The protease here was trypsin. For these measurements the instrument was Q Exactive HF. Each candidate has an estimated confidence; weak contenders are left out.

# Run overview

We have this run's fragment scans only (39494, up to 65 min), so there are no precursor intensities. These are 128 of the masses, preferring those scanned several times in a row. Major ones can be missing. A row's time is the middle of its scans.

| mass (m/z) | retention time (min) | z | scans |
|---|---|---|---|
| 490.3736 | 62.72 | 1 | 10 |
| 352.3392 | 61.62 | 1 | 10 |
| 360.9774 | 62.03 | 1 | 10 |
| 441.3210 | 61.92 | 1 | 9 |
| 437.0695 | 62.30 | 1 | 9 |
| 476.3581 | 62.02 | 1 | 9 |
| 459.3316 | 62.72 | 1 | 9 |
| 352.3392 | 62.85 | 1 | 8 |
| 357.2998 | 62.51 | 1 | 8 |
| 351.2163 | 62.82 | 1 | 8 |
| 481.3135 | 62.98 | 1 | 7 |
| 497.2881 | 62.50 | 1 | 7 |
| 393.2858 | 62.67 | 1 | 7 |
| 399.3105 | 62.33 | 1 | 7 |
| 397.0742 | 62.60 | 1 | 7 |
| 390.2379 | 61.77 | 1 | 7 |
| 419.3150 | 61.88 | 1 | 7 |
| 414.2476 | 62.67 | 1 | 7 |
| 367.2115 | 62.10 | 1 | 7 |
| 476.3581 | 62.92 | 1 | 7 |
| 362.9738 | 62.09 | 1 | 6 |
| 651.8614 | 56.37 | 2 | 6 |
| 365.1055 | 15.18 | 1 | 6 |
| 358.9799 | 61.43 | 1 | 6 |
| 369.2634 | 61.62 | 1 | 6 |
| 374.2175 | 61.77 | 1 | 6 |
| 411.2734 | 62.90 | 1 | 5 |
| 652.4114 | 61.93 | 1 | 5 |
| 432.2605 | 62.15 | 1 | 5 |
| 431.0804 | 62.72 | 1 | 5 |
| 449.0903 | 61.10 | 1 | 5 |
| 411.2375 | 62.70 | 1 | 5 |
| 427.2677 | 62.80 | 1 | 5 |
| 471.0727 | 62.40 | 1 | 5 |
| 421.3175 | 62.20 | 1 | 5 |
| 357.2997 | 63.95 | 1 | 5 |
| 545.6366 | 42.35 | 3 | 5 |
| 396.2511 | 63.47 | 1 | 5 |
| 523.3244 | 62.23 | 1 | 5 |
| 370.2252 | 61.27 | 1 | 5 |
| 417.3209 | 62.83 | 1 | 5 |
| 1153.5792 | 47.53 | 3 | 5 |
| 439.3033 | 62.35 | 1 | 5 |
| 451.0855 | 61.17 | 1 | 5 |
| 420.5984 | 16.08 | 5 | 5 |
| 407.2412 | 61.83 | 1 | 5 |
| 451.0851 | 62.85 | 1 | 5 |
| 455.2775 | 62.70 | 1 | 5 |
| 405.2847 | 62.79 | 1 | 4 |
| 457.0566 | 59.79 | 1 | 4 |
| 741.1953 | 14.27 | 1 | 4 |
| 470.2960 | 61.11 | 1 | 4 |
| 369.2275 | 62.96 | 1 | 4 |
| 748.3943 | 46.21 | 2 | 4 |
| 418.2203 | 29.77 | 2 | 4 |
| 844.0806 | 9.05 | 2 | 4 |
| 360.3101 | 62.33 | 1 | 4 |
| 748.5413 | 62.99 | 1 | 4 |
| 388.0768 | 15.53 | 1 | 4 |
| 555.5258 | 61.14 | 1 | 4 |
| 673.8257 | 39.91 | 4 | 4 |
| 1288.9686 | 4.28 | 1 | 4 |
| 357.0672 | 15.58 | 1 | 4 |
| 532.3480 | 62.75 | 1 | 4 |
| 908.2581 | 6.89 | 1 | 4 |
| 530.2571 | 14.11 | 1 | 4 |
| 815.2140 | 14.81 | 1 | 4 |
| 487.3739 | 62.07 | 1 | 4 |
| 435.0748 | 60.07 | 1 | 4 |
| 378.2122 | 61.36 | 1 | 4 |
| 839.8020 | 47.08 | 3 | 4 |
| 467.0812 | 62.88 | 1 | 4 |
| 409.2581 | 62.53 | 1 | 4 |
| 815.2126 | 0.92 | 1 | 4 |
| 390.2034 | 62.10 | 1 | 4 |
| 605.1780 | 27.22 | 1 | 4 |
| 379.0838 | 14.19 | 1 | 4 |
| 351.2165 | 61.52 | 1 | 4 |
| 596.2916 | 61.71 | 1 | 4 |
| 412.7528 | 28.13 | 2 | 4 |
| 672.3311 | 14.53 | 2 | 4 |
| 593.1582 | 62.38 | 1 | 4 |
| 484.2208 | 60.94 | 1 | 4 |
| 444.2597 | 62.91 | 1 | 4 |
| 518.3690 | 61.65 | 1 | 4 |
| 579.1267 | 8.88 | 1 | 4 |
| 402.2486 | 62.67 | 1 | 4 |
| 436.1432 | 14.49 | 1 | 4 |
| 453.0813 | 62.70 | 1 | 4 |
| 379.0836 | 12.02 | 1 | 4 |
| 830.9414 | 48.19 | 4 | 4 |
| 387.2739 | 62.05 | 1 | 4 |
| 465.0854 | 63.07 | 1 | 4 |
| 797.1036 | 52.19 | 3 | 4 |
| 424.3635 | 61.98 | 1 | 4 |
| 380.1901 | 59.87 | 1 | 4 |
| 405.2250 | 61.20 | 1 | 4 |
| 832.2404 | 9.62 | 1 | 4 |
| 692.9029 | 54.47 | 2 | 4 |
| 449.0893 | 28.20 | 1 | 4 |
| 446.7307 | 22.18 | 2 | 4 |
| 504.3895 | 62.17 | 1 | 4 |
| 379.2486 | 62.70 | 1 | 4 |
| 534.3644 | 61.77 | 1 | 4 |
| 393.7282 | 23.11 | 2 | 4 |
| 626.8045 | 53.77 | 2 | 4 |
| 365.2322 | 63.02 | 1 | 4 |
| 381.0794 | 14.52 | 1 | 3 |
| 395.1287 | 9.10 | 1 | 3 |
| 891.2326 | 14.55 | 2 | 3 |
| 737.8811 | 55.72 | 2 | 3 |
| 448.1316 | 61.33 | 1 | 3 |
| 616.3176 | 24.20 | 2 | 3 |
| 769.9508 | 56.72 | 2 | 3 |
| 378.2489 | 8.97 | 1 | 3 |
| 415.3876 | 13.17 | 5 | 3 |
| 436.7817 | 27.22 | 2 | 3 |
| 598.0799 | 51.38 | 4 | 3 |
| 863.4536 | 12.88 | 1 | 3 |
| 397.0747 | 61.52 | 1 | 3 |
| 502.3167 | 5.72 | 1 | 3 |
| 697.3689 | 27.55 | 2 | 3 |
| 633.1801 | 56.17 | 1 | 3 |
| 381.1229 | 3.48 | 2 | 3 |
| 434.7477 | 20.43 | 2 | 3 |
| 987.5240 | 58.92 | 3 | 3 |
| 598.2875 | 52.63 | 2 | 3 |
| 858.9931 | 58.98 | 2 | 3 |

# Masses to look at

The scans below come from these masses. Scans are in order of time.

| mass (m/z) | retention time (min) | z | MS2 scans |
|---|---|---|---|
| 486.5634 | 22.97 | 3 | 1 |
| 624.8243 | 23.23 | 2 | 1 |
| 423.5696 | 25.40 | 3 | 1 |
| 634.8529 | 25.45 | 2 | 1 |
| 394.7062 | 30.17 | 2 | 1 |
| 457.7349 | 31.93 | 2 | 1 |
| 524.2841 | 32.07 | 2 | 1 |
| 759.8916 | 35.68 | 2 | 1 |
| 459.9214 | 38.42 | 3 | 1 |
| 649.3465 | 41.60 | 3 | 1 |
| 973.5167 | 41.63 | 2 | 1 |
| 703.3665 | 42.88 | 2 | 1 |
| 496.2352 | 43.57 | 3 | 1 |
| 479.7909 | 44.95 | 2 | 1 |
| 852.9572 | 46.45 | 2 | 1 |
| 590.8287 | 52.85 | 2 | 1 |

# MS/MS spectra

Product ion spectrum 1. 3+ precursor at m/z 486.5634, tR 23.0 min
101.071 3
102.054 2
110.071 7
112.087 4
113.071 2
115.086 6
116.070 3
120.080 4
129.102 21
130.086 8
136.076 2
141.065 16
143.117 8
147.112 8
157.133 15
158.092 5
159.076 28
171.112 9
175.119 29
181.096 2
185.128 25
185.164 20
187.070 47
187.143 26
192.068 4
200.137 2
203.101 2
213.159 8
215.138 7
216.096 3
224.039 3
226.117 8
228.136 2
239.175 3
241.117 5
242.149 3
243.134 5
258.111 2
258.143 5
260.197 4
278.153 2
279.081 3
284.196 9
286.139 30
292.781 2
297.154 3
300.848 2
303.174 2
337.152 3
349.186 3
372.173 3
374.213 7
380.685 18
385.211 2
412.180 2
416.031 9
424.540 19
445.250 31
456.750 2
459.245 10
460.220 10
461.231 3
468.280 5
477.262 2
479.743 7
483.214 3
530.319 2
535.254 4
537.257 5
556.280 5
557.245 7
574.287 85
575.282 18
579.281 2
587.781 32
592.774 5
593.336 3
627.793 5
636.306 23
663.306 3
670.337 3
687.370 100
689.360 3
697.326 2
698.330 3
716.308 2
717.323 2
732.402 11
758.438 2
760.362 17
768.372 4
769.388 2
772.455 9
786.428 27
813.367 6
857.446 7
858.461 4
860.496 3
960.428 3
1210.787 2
Explained peaks: 175.119 = y1; 459.245 = y3; 479.743 = y7^2+; 537.257 = y8^2+; 587.781 = y9^2+; 636.306 = y10^2+; 424.540 = y10^3+; 187.070 = b2; 158.092 = y1-NH3; 557.245 = y4-NH3; 627.793 = y10-NH3^2+; 159.076 = a2; 102.054 = imm E; 110.071 = imm H; 112.087 = imm R-NH3; 120.080 = imm F
Putative peptide: ADPTDRVEDFHR - highly likely
Probable second peptide in the scan: DAVIEAAQR (2+), giving 286.139 = b3; 303.174 = y2; 374.213 = y3; 445.250 = y4; 670.337 = b7; 687.370 = y6

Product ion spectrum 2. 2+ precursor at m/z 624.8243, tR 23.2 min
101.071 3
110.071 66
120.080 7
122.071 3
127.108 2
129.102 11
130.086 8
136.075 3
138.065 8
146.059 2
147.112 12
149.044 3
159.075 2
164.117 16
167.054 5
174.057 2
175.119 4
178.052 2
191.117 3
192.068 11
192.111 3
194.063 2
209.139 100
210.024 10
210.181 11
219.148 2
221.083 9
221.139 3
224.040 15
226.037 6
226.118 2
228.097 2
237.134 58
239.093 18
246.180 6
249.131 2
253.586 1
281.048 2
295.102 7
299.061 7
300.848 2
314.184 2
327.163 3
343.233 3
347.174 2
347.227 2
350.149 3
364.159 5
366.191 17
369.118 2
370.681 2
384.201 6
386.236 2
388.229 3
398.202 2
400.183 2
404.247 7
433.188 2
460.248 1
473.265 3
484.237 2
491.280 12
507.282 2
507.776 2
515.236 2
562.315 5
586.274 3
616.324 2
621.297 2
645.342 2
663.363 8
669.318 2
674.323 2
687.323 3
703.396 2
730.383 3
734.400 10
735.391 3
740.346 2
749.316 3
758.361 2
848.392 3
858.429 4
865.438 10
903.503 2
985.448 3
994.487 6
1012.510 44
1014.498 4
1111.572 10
Explained peaks: 147.112 = y1; 246.180 = y2; 347.227 = y3; 404.247 = y4; 491.280 = y5; 562.315 = y6; 663.363 = y7; 734.400 = y8; 865.438 = y9; 1012.510 = y10; 1111.572 = y11; 237.134 = b2; 384.201 = b3; 515.236 = b4; 586.274 = b5; 687.323 = b6; 758.361 = b7; 129.102 = y1-H2O; 130.086 = y1-NH3; 386.236 = y4-H2O; 473.265 = y5-H2O; 366.191 = b3-H2O; 669.318 = b6-H2O; 740.346 = b7-H2O; 370.681 = b7-H2O^2+; 985.448 = b10-H2O; 209.139 = a2; 159.075 = internal AS; 350.149 = internal FMA; 110.071 = imm H; 120.080 = imm F
Putative peptide: HVFMATASGTVK - almost certain

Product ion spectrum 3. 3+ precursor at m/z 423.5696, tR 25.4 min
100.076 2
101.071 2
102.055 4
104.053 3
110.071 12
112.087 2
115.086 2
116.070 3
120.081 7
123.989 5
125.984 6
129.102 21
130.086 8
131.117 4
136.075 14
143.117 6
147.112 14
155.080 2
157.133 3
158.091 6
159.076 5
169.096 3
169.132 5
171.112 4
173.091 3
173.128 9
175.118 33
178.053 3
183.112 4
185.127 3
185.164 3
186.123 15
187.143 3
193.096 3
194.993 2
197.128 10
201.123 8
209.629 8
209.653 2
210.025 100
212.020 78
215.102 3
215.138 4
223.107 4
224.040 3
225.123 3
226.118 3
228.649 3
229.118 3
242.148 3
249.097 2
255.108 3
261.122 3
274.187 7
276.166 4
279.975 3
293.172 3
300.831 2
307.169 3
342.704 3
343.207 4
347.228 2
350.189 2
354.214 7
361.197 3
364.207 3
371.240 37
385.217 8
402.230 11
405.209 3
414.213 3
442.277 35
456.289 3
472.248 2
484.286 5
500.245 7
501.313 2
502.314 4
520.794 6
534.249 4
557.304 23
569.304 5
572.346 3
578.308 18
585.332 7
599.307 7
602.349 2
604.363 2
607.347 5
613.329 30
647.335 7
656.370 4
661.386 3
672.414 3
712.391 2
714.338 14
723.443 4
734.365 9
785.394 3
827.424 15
Explained peaks: 175.118 = y1; 274.187 = y2; 371.240 = y3; 186.123 = y3^2+; 442.277 = y4; 557.304 = y5; 656.370 = y6; 520.794 = y9^2+; 578.308 = y10^2+; 229.118 = b2; 385.217 = b3; 484.286 = b4; 613.329 = b5; 307.169 = b5^2+; 712.391 = b6; 827.424 = b7; 414.213 = b7^2+; 158.091 = y1-NH3; 354.214 = y3-NH3; 569.304 = y10-H2O^2+; 405.209 = b7-H2O^2+; 201.123 = a2; 456.289 = a4; 585.332 = a5; 500.245 = internal DRVE; 102.055 = imm E; 112.087 = imm R-NH3
Putative peptide: IDRVEVDAPVR - almost certain

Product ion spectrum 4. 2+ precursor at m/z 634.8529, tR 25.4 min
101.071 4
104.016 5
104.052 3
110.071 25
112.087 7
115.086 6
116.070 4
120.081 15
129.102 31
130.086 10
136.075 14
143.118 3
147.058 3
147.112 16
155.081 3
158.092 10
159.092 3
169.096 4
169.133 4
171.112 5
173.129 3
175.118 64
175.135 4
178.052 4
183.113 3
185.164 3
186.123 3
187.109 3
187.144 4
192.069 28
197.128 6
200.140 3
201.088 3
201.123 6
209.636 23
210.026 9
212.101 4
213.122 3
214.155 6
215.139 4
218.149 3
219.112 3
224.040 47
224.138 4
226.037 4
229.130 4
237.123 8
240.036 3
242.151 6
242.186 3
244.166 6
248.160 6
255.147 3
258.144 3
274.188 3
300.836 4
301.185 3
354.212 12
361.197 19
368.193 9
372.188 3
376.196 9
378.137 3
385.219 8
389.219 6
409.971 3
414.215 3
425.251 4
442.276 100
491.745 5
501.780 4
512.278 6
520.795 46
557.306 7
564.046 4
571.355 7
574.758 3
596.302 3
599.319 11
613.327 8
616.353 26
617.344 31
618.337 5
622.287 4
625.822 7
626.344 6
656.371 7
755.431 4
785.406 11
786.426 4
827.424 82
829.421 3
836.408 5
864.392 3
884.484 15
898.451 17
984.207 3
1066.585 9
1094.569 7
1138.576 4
The same neutral mass as scan 3, in a different charge state and at about the same time. The peaks in common include that scan's b7, b7^2+, y1, y2, y4, y5, y6 and y9^2+.
Explained peaks: 175.118 = y1; 274.188 = y2; 442.276 = y4; 557.306 = y5; 656.371 = y6; 785.406 = y7; 884.484 = y8; 520.795 = y9^2+; 385.219 = b3; 613.327 = b5; 827.424 = b7; 414.215 = b7^2+; 898.451 = b8; 1094.569 = b10; 158.092 = y1-NH3; 354.212 = y3-NH3; 425.251 = y4-NH3; 512.278 = y9-NH3^2+; 1138.576 = y10-NH3; 368.193 = b3-NH3; 596.302 = b5-NH3; 201.123 = a2; 1066.585 = a10; 626.344 = precursor-NH3^2+; 169.096 = internal AP; 169.133 = internal PV-CO; 197.128 = internal PV; 112.087 = imm R-NH3
Putative peptide: IDRVEVDAPVR - almost certain

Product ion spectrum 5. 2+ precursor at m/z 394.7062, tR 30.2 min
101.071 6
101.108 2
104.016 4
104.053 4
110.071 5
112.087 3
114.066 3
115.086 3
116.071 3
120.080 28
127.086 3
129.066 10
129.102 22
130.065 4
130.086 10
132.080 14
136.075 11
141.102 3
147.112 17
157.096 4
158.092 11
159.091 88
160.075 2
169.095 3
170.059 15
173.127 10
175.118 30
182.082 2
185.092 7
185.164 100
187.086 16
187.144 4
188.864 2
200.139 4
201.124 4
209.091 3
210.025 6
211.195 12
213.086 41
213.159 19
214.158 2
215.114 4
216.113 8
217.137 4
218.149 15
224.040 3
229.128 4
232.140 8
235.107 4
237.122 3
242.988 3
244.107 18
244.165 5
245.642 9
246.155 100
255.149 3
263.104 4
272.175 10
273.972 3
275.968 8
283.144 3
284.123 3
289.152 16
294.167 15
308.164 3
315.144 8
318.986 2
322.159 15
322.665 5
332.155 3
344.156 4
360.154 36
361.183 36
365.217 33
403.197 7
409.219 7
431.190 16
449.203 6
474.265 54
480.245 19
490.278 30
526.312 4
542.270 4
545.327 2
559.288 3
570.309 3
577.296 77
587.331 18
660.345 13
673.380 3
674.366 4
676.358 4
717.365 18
Explained peaks: 175.118 = y1; 246.155 = y2; 361.183 = y3; 474.265 = y4; 660.345 = y5; 717.365 = y6; 129.066 = b2; 315.144 = b3; 158.092 = y1-NH3; 229.128 = y2-NH3; 344.156 = y3-NH3; 322.159 = y5-NH3^2+; 101.071 = a2; 112.087 = imm R-NH3; 159.091 = imm W
Putative peptide: AGWIDAR - almost certain

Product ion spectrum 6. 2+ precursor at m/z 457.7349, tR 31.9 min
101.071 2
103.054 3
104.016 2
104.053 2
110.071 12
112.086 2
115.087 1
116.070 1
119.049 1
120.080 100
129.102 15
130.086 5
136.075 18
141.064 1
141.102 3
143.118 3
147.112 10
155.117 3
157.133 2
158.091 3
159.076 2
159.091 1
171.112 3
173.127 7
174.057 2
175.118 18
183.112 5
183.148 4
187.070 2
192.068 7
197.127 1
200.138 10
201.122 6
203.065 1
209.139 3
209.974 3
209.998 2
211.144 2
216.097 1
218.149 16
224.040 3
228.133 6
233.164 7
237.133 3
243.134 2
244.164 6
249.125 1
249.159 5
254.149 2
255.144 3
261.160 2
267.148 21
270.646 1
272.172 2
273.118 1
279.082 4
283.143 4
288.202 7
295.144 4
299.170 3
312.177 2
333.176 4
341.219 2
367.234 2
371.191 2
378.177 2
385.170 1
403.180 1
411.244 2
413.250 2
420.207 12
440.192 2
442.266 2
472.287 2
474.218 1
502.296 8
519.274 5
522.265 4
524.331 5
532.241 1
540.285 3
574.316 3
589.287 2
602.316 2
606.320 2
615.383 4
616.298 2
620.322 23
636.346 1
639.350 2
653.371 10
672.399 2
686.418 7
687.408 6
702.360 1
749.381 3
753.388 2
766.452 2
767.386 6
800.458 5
Explained peaks: 147.112 = y1; 218.149 = y2; 333.176 = y3; 420.207 = y4; 519.274 = y5; 620.322 = y6; 767.386 = y7; 295.144 = b2; 129.102 = y1-H2O; 130.086 = y1-NH3; 200.138 = y2-H2O; 201.122 = y2-NH3; 403.180 = y4-NH3; 602.316 = y6-H2O; 749.381 = y7-H2O; 378.177 = b3-H2O; 267.148 = a2; 159.076 = internal DA-CO; 187.070 = internal DA; 203.065 = internal SD; 120.080 = imm F
Putative peptide: FFTVSDAK - almost certain

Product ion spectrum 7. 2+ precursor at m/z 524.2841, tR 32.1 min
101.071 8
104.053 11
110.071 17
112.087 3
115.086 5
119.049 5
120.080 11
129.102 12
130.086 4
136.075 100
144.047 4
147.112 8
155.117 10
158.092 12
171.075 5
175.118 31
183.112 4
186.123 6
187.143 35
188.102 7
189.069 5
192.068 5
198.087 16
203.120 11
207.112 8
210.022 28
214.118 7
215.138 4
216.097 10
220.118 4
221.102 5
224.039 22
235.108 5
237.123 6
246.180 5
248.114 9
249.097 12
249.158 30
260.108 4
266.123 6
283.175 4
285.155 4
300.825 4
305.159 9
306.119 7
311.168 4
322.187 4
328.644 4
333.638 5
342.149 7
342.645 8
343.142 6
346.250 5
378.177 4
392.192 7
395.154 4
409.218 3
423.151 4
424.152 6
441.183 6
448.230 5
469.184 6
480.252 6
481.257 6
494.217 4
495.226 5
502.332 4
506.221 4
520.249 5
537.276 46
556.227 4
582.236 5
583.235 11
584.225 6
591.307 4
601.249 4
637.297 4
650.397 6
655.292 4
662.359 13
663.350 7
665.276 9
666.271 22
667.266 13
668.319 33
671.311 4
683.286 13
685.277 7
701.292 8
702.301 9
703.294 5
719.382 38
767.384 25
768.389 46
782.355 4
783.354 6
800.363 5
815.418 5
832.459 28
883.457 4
Explained peaks: 175.118 = y1; 448.230 = y4; 662.359 = y6; 719.382 = y7; 832.459 = y8; 216.097 = b2; 158.092 = y1-NH3; 198.087 = b2-H2O; 311.168 = b3-H2O; 188.102 = a2; 104.053 = imm M; 112.087 = imm R-NH3
Putative peptide: NTIGTLAMAR - almost certain

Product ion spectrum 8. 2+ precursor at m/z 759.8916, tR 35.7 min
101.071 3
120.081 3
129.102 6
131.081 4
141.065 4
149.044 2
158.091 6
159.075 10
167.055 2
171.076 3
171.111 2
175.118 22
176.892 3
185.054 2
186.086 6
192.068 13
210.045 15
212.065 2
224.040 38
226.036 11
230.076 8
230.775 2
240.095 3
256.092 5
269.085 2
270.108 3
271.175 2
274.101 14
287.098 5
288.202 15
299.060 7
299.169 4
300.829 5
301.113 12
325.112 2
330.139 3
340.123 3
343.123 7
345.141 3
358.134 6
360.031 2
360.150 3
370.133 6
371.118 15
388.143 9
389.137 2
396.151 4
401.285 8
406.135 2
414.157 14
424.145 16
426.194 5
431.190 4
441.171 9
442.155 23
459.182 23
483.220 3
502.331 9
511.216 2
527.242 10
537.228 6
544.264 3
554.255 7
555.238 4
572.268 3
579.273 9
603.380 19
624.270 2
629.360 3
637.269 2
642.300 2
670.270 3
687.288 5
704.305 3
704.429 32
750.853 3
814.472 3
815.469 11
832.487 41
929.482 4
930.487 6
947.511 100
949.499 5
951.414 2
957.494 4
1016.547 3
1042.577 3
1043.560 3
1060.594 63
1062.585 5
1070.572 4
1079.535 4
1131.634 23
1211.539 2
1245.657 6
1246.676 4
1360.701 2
Explained peaks: 175.118 = y1; 288.202 = y2; 401.285 = y3; 502.331 = y4; 603.380 = y5; 704.429 = y6; 832.487 = y7; 947.511 = y8; 1060.594 = y9; 1131.634 = y10; 1245.657 = y11; 1360.701 = y12; 159.075 = b2; 274.101 = b3; 388.143 = b4; 459.182 = b5; 572.268 = b6; 687.288 = b7; 158.091 = y1-NH3; 271.175 = y2-NH3; 814.472 = y7-H2O; 815.469 = y7-NH3; 930.487 = y8-NH3; 1042.577 = y9-H2O; 1043.560 = y9-NH3; 141.065 = b2-H2O; 256.092 = b3-H2O; 370.133 = b4-H2O; 371.118 = b4-NH3; 441.171 = b5-H2O; 442.155 = b5-NH3; 554.255 = b6-H2O; 555.238 = b6-NH3; 670.270 = b7-NH3; 131.081 = a2; 360.150 = a4; 431.190 = a5; 186.086 = internal NA; 230.076 = internal DN; 287.098 = internal GDN; 299.169 = internal NAL; 301.113 = internal DNA; 345.141 = internal DQT; 358.134 = internal GDNA; 101.071 = imm Q
Putative peptide: TGDNALDQTTTIIR - almost certain

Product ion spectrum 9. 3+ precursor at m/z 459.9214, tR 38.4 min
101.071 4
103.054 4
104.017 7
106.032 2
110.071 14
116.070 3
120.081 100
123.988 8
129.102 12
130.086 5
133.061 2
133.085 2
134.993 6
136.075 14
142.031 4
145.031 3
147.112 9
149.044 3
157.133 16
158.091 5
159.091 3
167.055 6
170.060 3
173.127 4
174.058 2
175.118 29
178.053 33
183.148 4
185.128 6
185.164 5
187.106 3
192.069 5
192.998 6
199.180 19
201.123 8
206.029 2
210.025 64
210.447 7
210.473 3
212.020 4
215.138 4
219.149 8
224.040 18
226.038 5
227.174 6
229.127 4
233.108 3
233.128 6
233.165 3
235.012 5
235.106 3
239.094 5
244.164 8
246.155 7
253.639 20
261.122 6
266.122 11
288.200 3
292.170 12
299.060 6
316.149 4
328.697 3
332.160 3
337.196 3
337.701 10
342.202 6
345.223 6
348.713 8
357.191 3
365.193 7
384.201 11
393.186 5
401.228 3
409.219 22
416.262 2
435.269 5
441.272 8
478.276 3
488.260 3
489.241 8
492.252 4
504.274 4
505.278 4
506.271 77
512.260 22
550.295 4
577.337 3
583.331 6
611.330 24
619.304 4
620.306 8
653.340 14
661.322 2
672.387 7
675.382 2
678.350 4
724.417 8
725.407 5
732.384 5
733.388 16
Explained peaks: 175.118 = y1; 246.155 = y2; 409.219 = y3; 506.271 = y4; 253.639 = y4^2+; 653.340 = y5; 384.201 = b3; 512.260 = b4; 611.330 = b5; 724.417 = b6; 158.091 = y1-NH3; 229.127 = y2-NH3; 488.260 = y4-H2O; 489.241 = y4-NH3; 219.149 = a2; 583.331 = a5; 233.128 = internal PY-CO; 235.106 = internal YA; 261.122 = internal PY; 266.122 = internal HQ; 332.160 = internal PYA; 365.193 = internal VHQ; 478.276 = internal HQVL; 101.071 = imm Q; 110.071 = imm H; 120.081 = imm F; 136.075 = imm Y
Putative peptide: FVHQVLFPYAR as its M+1 isotope - almost certain

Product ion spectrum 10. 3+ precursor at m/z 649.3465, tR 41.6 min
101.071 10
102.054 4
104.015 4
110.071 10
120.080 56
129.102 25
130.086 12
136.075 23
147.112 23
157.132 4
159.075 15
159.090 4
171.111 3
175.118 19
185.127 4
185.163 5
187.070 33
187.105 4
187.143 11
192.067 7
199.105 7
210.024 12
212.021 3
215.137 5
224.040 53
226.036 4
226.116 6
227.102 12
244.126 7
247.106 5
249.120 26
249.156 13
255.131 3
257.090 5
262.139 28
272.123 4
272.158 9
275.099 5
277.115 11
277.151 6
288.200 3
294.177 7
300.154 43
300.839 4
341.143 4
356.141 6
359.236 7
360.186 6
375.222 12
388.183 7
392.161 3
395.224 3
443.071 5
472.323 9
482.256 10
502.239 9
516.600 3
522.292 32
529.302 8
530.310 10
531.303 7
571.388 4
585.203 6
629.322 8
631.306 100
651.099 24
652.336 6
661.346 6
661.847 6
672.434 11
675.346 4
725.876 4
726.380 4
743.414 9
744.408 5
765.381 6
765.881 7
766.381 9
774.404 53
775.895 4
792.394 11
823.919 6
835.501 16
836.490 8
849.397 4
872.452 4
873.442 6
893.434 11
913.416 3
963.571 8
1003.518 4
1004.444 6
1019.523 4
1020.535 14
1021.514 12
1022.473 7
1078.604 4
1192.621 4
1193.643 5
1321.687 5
Explained peaks: 175.118 = y1; 288.200 = y2; 359.236 = y3; 472.323 = y4; 571.388 = y5; 672.434 = y6; 835.501 = y7; 1078.604 = y9; 1321.687 = y11; 661.346 = y11^2+; 725.876 = y12^2+; 774.404 = y13^2+; 187.070 = b2; 300.154 = b3; 531.303 = y9-NH3^2+; 765.881 = y13-NH3^2+; 159.075 = a2; 272.158 = a3; 356.141 = internal PEE; 102.054 = imm E; 136.075 = imm Y; 661.847 = y11^2+ isotope; 726.380 = y12^2+ isotope; 766.381 = y13-NH3^2+ isotope
Putative peptide: DALVPEENDKYTVIALR - almost certain

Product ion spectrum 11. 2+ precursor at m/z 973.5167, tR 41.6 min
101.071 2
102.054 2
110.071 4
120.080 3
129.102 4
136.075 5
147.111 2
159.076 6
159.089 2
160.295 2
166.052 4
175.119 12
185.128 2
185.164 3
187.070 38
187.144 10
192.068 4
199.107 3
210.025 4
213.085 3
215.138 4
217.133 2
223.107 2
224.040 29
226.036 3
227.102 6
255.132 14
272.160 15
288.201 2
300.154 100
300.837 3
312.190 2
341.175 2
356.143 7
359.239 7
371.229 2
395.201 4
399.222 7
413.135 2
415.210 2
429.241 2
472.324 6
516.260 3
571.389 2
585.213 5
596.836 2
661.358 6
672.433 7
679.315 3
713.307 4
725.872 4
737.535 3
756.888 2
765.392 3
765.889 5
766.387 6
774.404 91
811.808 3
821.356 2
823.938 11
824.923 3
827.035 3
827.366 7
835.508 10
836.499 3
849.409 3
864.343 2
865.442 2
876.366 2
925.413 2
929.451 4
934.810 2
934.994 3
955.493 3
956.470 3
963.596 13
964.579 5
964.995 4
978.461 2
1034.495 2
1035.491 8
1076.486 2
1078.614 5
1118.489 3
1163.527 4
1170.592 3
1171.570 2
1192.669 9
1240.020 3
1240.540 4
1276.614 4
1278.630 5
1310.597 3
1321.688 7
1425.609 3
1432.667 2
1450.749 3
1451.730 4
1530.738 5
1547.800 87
The same neutral mass as scan 10, in a different charge state and at about the same time. The peaks in common include scan 10's y4, y5, y6, y7, y9, y11^2+, y12^2+ and y13^2+.
Explained peaks: 175.119 = y1; 288.201 = y2; 359.239 = y3; 472.324 = y4; 571.389 = y5; 672.433 = y6; 835.508 = y7; 963.596 = y8; 1078.614 = y9; 1192.669 = y10; 596.836 = y10^2+; 661.358 = y11^2+; 1450.749 = y12; 725.872 = y12^2+; 1547.800 = y13; 774.404 = y13^2+; 823.938 = y14^2+; 187.070 = b2; 300.154 = b3; 399.222 = b4; 765.392 = y13-H2O^2+; 765.889 = y13-NH3^2+; 679.315 = b12-H2O^2+; 159.076 = a2; 272.160 = a3; 371.229 = a4; 964.995 = precursor-NH3^2+; 185.128 = internal AL; 199.107 = internal PE-CO; 227.102 = internal PE; 356.143 = internal PEE; 585.213 = internal PEEND; 713.307 = internal PEENDK; 102.054 = imm E; 136.075 = imm Y; 766.387 = y13-NH3^2+ isotope
Putative peptide: DALVPEENDKYTVIALR - almost certain

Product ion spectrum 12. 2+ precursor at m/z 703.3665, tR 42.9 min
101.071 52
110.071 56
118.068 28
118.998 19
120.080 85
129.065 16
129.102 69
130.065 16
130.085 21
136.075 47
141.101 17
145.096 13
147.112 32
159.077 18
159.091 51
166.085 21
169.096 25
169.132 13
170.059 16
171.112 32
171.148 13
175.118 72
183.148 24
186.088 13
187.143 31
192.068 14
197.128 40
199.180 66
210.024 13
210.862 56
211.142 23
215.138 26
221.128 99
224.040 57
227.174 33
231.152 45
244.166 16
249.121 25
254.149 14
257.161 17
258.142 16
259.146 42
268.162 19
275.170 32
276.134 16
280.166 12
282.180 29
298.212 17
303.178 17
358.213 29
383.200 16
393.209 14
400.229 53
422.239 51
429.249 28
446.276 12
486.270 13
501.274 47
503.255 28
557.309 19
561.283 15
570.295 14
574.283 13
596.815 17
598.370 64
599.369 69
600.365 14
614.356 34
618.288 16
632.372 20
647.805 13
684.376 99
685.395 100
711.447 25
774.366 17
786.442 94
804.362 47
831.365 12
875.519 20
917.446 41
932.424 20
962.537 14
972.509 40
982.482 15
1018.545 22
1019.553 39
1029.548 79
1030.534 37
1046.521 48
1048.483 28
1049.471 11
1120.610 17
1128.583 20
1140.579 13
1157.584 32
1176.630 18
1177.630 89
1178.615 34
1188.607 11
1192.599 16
Explained peaks: 175.118 = y1; 303.178 = y2; 400.229 = y3; 501.274 = y4; 614.356 = y5; 685.395 = y6; 786.442 = y7; 972.509 = y8; 1029.548 = y9; 1157.584 = y10; 249.121 = b2; 383.200 = y3-NH3; 1140.579 = y10-NH3; 570.295 = y10-H2O^2+; 774.366 = b7-H2O; 221.128 = a2; 101.071 = imm Q; 120.080 = imm F; 159.091 = imm W
Putative peptide: TFQGWTALTPQR - almost certain

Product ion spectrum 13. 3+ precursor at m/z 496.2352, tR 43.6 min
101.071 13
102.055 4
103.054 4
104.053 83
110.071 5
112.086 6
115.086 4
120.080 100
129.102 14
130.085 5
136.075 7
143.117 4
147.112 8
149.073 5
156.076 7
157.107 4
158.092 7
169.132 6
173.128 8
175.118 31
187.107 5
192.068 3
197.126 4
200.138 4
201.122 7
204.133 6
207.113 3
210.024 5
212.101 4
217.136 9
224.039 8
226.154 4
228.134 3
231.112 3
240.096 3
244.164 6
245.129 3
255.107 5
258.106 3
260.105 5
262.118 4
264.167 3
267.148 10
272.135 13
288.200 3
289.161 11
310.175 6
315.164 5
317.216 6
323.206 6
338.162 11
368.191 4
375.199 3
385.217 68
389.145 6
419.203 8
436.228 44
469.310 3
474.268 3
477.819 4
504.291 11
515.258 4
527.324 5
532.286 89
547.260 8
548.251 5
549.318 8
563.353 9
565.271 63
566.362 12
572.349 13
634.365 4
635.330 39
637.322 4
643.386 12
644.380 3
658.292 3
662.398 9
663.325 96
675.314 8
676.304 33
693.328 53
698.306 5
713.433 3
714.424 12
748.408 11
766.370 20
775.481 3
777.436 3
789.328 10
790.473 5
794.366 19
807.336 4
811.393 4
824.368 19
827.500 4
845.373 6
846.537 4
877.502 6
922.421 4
Explained peaks: 175.118 = y1; 289.161 = y2; 436.228 = y3; 565.271 = y4; 693.328 = y5; 824.368 = y6; 385.217 = b3; 532.286 = b4; 663.325 = b5; 794.366 = b6; 922.421 = b7; 157.107 = y1-H2O; 158.092 = y1-NH3; 272.135 = y2-NH3; 419.203 = y3-NH3; 547.260 = y4-H2O; 675.314 = y5-H2O; 676.304 = y5-NH3; 338.162 = y5-H2O^2+; 807.336 = y6-NH3; 368.191 = b3-NH3; 515.258 = b4-NH3; 504.291 = a4; 635.330 = a5; 766.370 = a6; 240.096 = internal QE-H2O; 258.106 = internal QE; 260.105 = internal MQ; 262.118 = internal FN; 389.145 = internal MQE; 101.071 = imm Q; 102.055 = imm E; 104.053 = imm M; 112.086 = imm R-NH3; 120.080 = imm F
Putative peptide: RLDFMMQEFNR - almost certain
Probable second peptide in the scan: QHLGIILAAGQVLR (3+), giving 288.200 = y2; 572.349 = y5; 643.386 = y6; 662.398 = b6; 714.424 = y7; 775.481 = b7; 827.500 = y8

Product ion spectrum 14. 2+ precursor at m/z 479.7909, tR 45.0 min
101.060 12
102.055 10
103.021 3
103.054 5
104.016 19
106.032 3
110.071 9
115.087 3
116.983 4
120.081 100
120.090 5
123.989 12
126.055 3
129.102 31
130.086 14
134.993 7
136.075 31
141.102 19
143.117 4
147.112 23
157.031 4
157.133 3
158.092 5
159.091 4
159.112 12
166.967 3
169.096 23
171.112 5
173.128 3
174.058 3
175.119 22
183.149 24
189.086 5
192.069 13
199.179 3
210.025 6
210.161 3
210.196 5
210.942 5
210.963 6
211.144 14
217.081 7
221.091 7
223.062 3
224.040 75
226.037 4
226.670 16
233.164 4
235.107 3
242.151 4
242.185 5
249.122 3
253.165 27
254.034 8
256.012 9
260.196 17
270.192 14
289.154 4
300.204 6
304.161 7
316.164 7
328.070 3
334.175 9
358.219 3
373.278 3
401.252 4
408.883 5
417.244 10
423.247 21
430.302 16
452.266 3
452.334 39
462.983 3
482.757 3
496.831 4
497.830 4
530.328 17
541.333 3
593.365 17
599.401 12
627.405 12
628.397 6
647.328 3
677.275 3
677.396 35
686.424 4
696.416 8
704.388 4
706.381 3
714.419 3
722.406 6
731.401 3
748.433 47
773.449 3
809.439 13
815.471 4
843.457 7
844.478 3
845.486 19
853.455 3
Explained peaks: 175.119 = y1; 304.161 = y2; 417.244 = y3; 530.328 = y4; 677.396 = y5; 748.433 = y6; 845.486 = y7; 423.247 = y7^2+; 211.144 = b2; 158.092 = y1-NH3; 731.401 = y6-NH3; 183.149 = a2; 316.164 = internal PAF; 102.055 = imm E; 120.081 = imm F
Putative peptide: LPAFILER - almost certain

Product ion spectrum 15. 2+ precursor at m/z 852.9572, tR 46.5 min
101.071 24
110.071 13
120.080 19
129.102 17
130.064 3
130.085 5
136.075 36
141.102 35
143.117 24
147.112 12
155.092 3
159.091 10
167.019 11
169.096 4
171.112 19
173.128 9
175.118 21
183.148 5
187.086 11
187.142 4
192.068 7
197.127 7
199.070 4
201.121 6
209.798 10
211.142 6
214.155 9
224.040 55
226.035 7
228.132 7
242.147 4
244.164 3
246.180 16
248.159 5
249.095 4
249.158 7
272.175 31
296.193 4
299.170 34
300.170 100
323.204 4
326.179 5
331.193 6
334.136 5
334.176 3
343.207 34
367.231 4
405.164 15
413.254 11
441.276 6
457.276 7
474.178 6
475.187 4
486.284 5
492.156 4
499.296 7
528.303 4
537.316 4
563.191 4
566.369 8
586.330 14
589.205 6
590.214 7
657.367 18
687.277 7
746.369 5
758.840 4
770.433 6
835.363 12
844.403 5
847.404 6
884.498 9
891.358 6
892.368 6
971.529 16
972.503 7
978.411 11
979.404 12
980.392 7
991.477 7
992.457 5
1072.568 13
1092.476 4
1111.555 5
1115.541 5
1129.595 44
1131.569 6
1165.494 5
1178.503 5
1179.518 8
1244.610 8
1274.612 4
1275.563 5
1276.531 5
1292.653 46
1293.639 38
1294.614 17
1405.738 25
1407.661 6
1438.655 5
Explained peaks: none made
Putative peptide: unknown

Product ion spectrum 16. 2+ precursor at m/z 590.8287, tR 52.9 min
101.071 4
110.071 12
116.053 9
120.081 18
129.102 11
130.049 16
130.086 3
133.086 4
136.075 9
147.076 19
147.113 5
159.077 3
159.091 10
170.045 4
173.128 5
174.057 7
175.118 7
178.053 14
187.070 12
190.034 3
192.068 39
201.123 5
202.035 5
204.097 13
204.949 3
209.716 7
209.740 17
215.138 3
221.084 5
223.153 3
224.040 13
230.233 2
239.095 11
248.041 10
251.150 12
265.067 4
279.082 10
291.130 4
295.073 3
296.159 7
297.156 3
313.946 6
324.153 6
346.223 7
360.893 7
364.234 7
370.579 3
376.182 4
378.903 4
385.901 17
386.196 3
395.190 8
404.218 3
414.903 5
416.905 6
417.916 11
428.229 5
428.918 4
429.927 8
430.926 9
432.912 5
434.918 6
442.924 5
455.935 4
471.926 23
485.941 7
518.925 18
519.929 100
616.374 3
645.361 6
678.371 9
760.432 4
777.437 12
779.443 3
Explained peaks: 147.076 = y1; 204.097 = y2; 291.130 = y3; 404.218 = y4; 251.150 = b2; 364.234 = b3; 678.371 = b5; 777.437 = b6; 130.049 = y1-NH3; 187.070 = y2-NH3; 346.223 = b3-H2O; 223.153 = a2; 428.229 = internal LWQ; 101.071 = imm Q; 110.071 = imm H; 159.091 = imm W
Putative peptide: HLLWQVLSGQ - almost certain

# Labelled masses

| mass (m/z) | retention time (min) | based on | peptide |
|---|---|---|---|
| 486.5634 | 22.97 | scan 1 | ADPTDRVEDFHR |
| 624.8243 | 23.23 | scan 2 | HVFMATASGTVK |
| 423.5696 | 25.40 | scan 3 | IDRVEVDAPVR |
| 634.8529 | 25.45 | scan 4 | IDRVEVDAPVR |
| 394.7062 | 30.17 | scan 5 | AGWIDAR |
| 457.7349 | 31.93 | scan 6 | FFTVSDAK |
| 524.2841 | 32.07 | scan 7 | NTIGTLAMAR |
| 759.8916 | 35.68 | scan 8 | TGDNALDQTTTIIR |
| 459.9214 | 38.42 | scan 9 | FVHQVLFPYAR as its M+1 isotope |
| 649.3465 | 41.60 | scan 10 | DALVPEENDKYTVIALR |
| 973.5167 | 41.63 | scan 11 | DALVPEENDKYTVIALR |
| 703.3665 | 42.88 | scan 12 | TFQGWTALTPQR |
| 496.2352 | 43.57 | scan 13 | RLDFMMQEFNR |
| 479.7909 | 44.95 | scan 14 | LPAFILER |
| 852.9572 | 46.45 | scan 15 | no label |
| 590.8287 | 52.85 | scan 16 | HLLWQVLSGQ |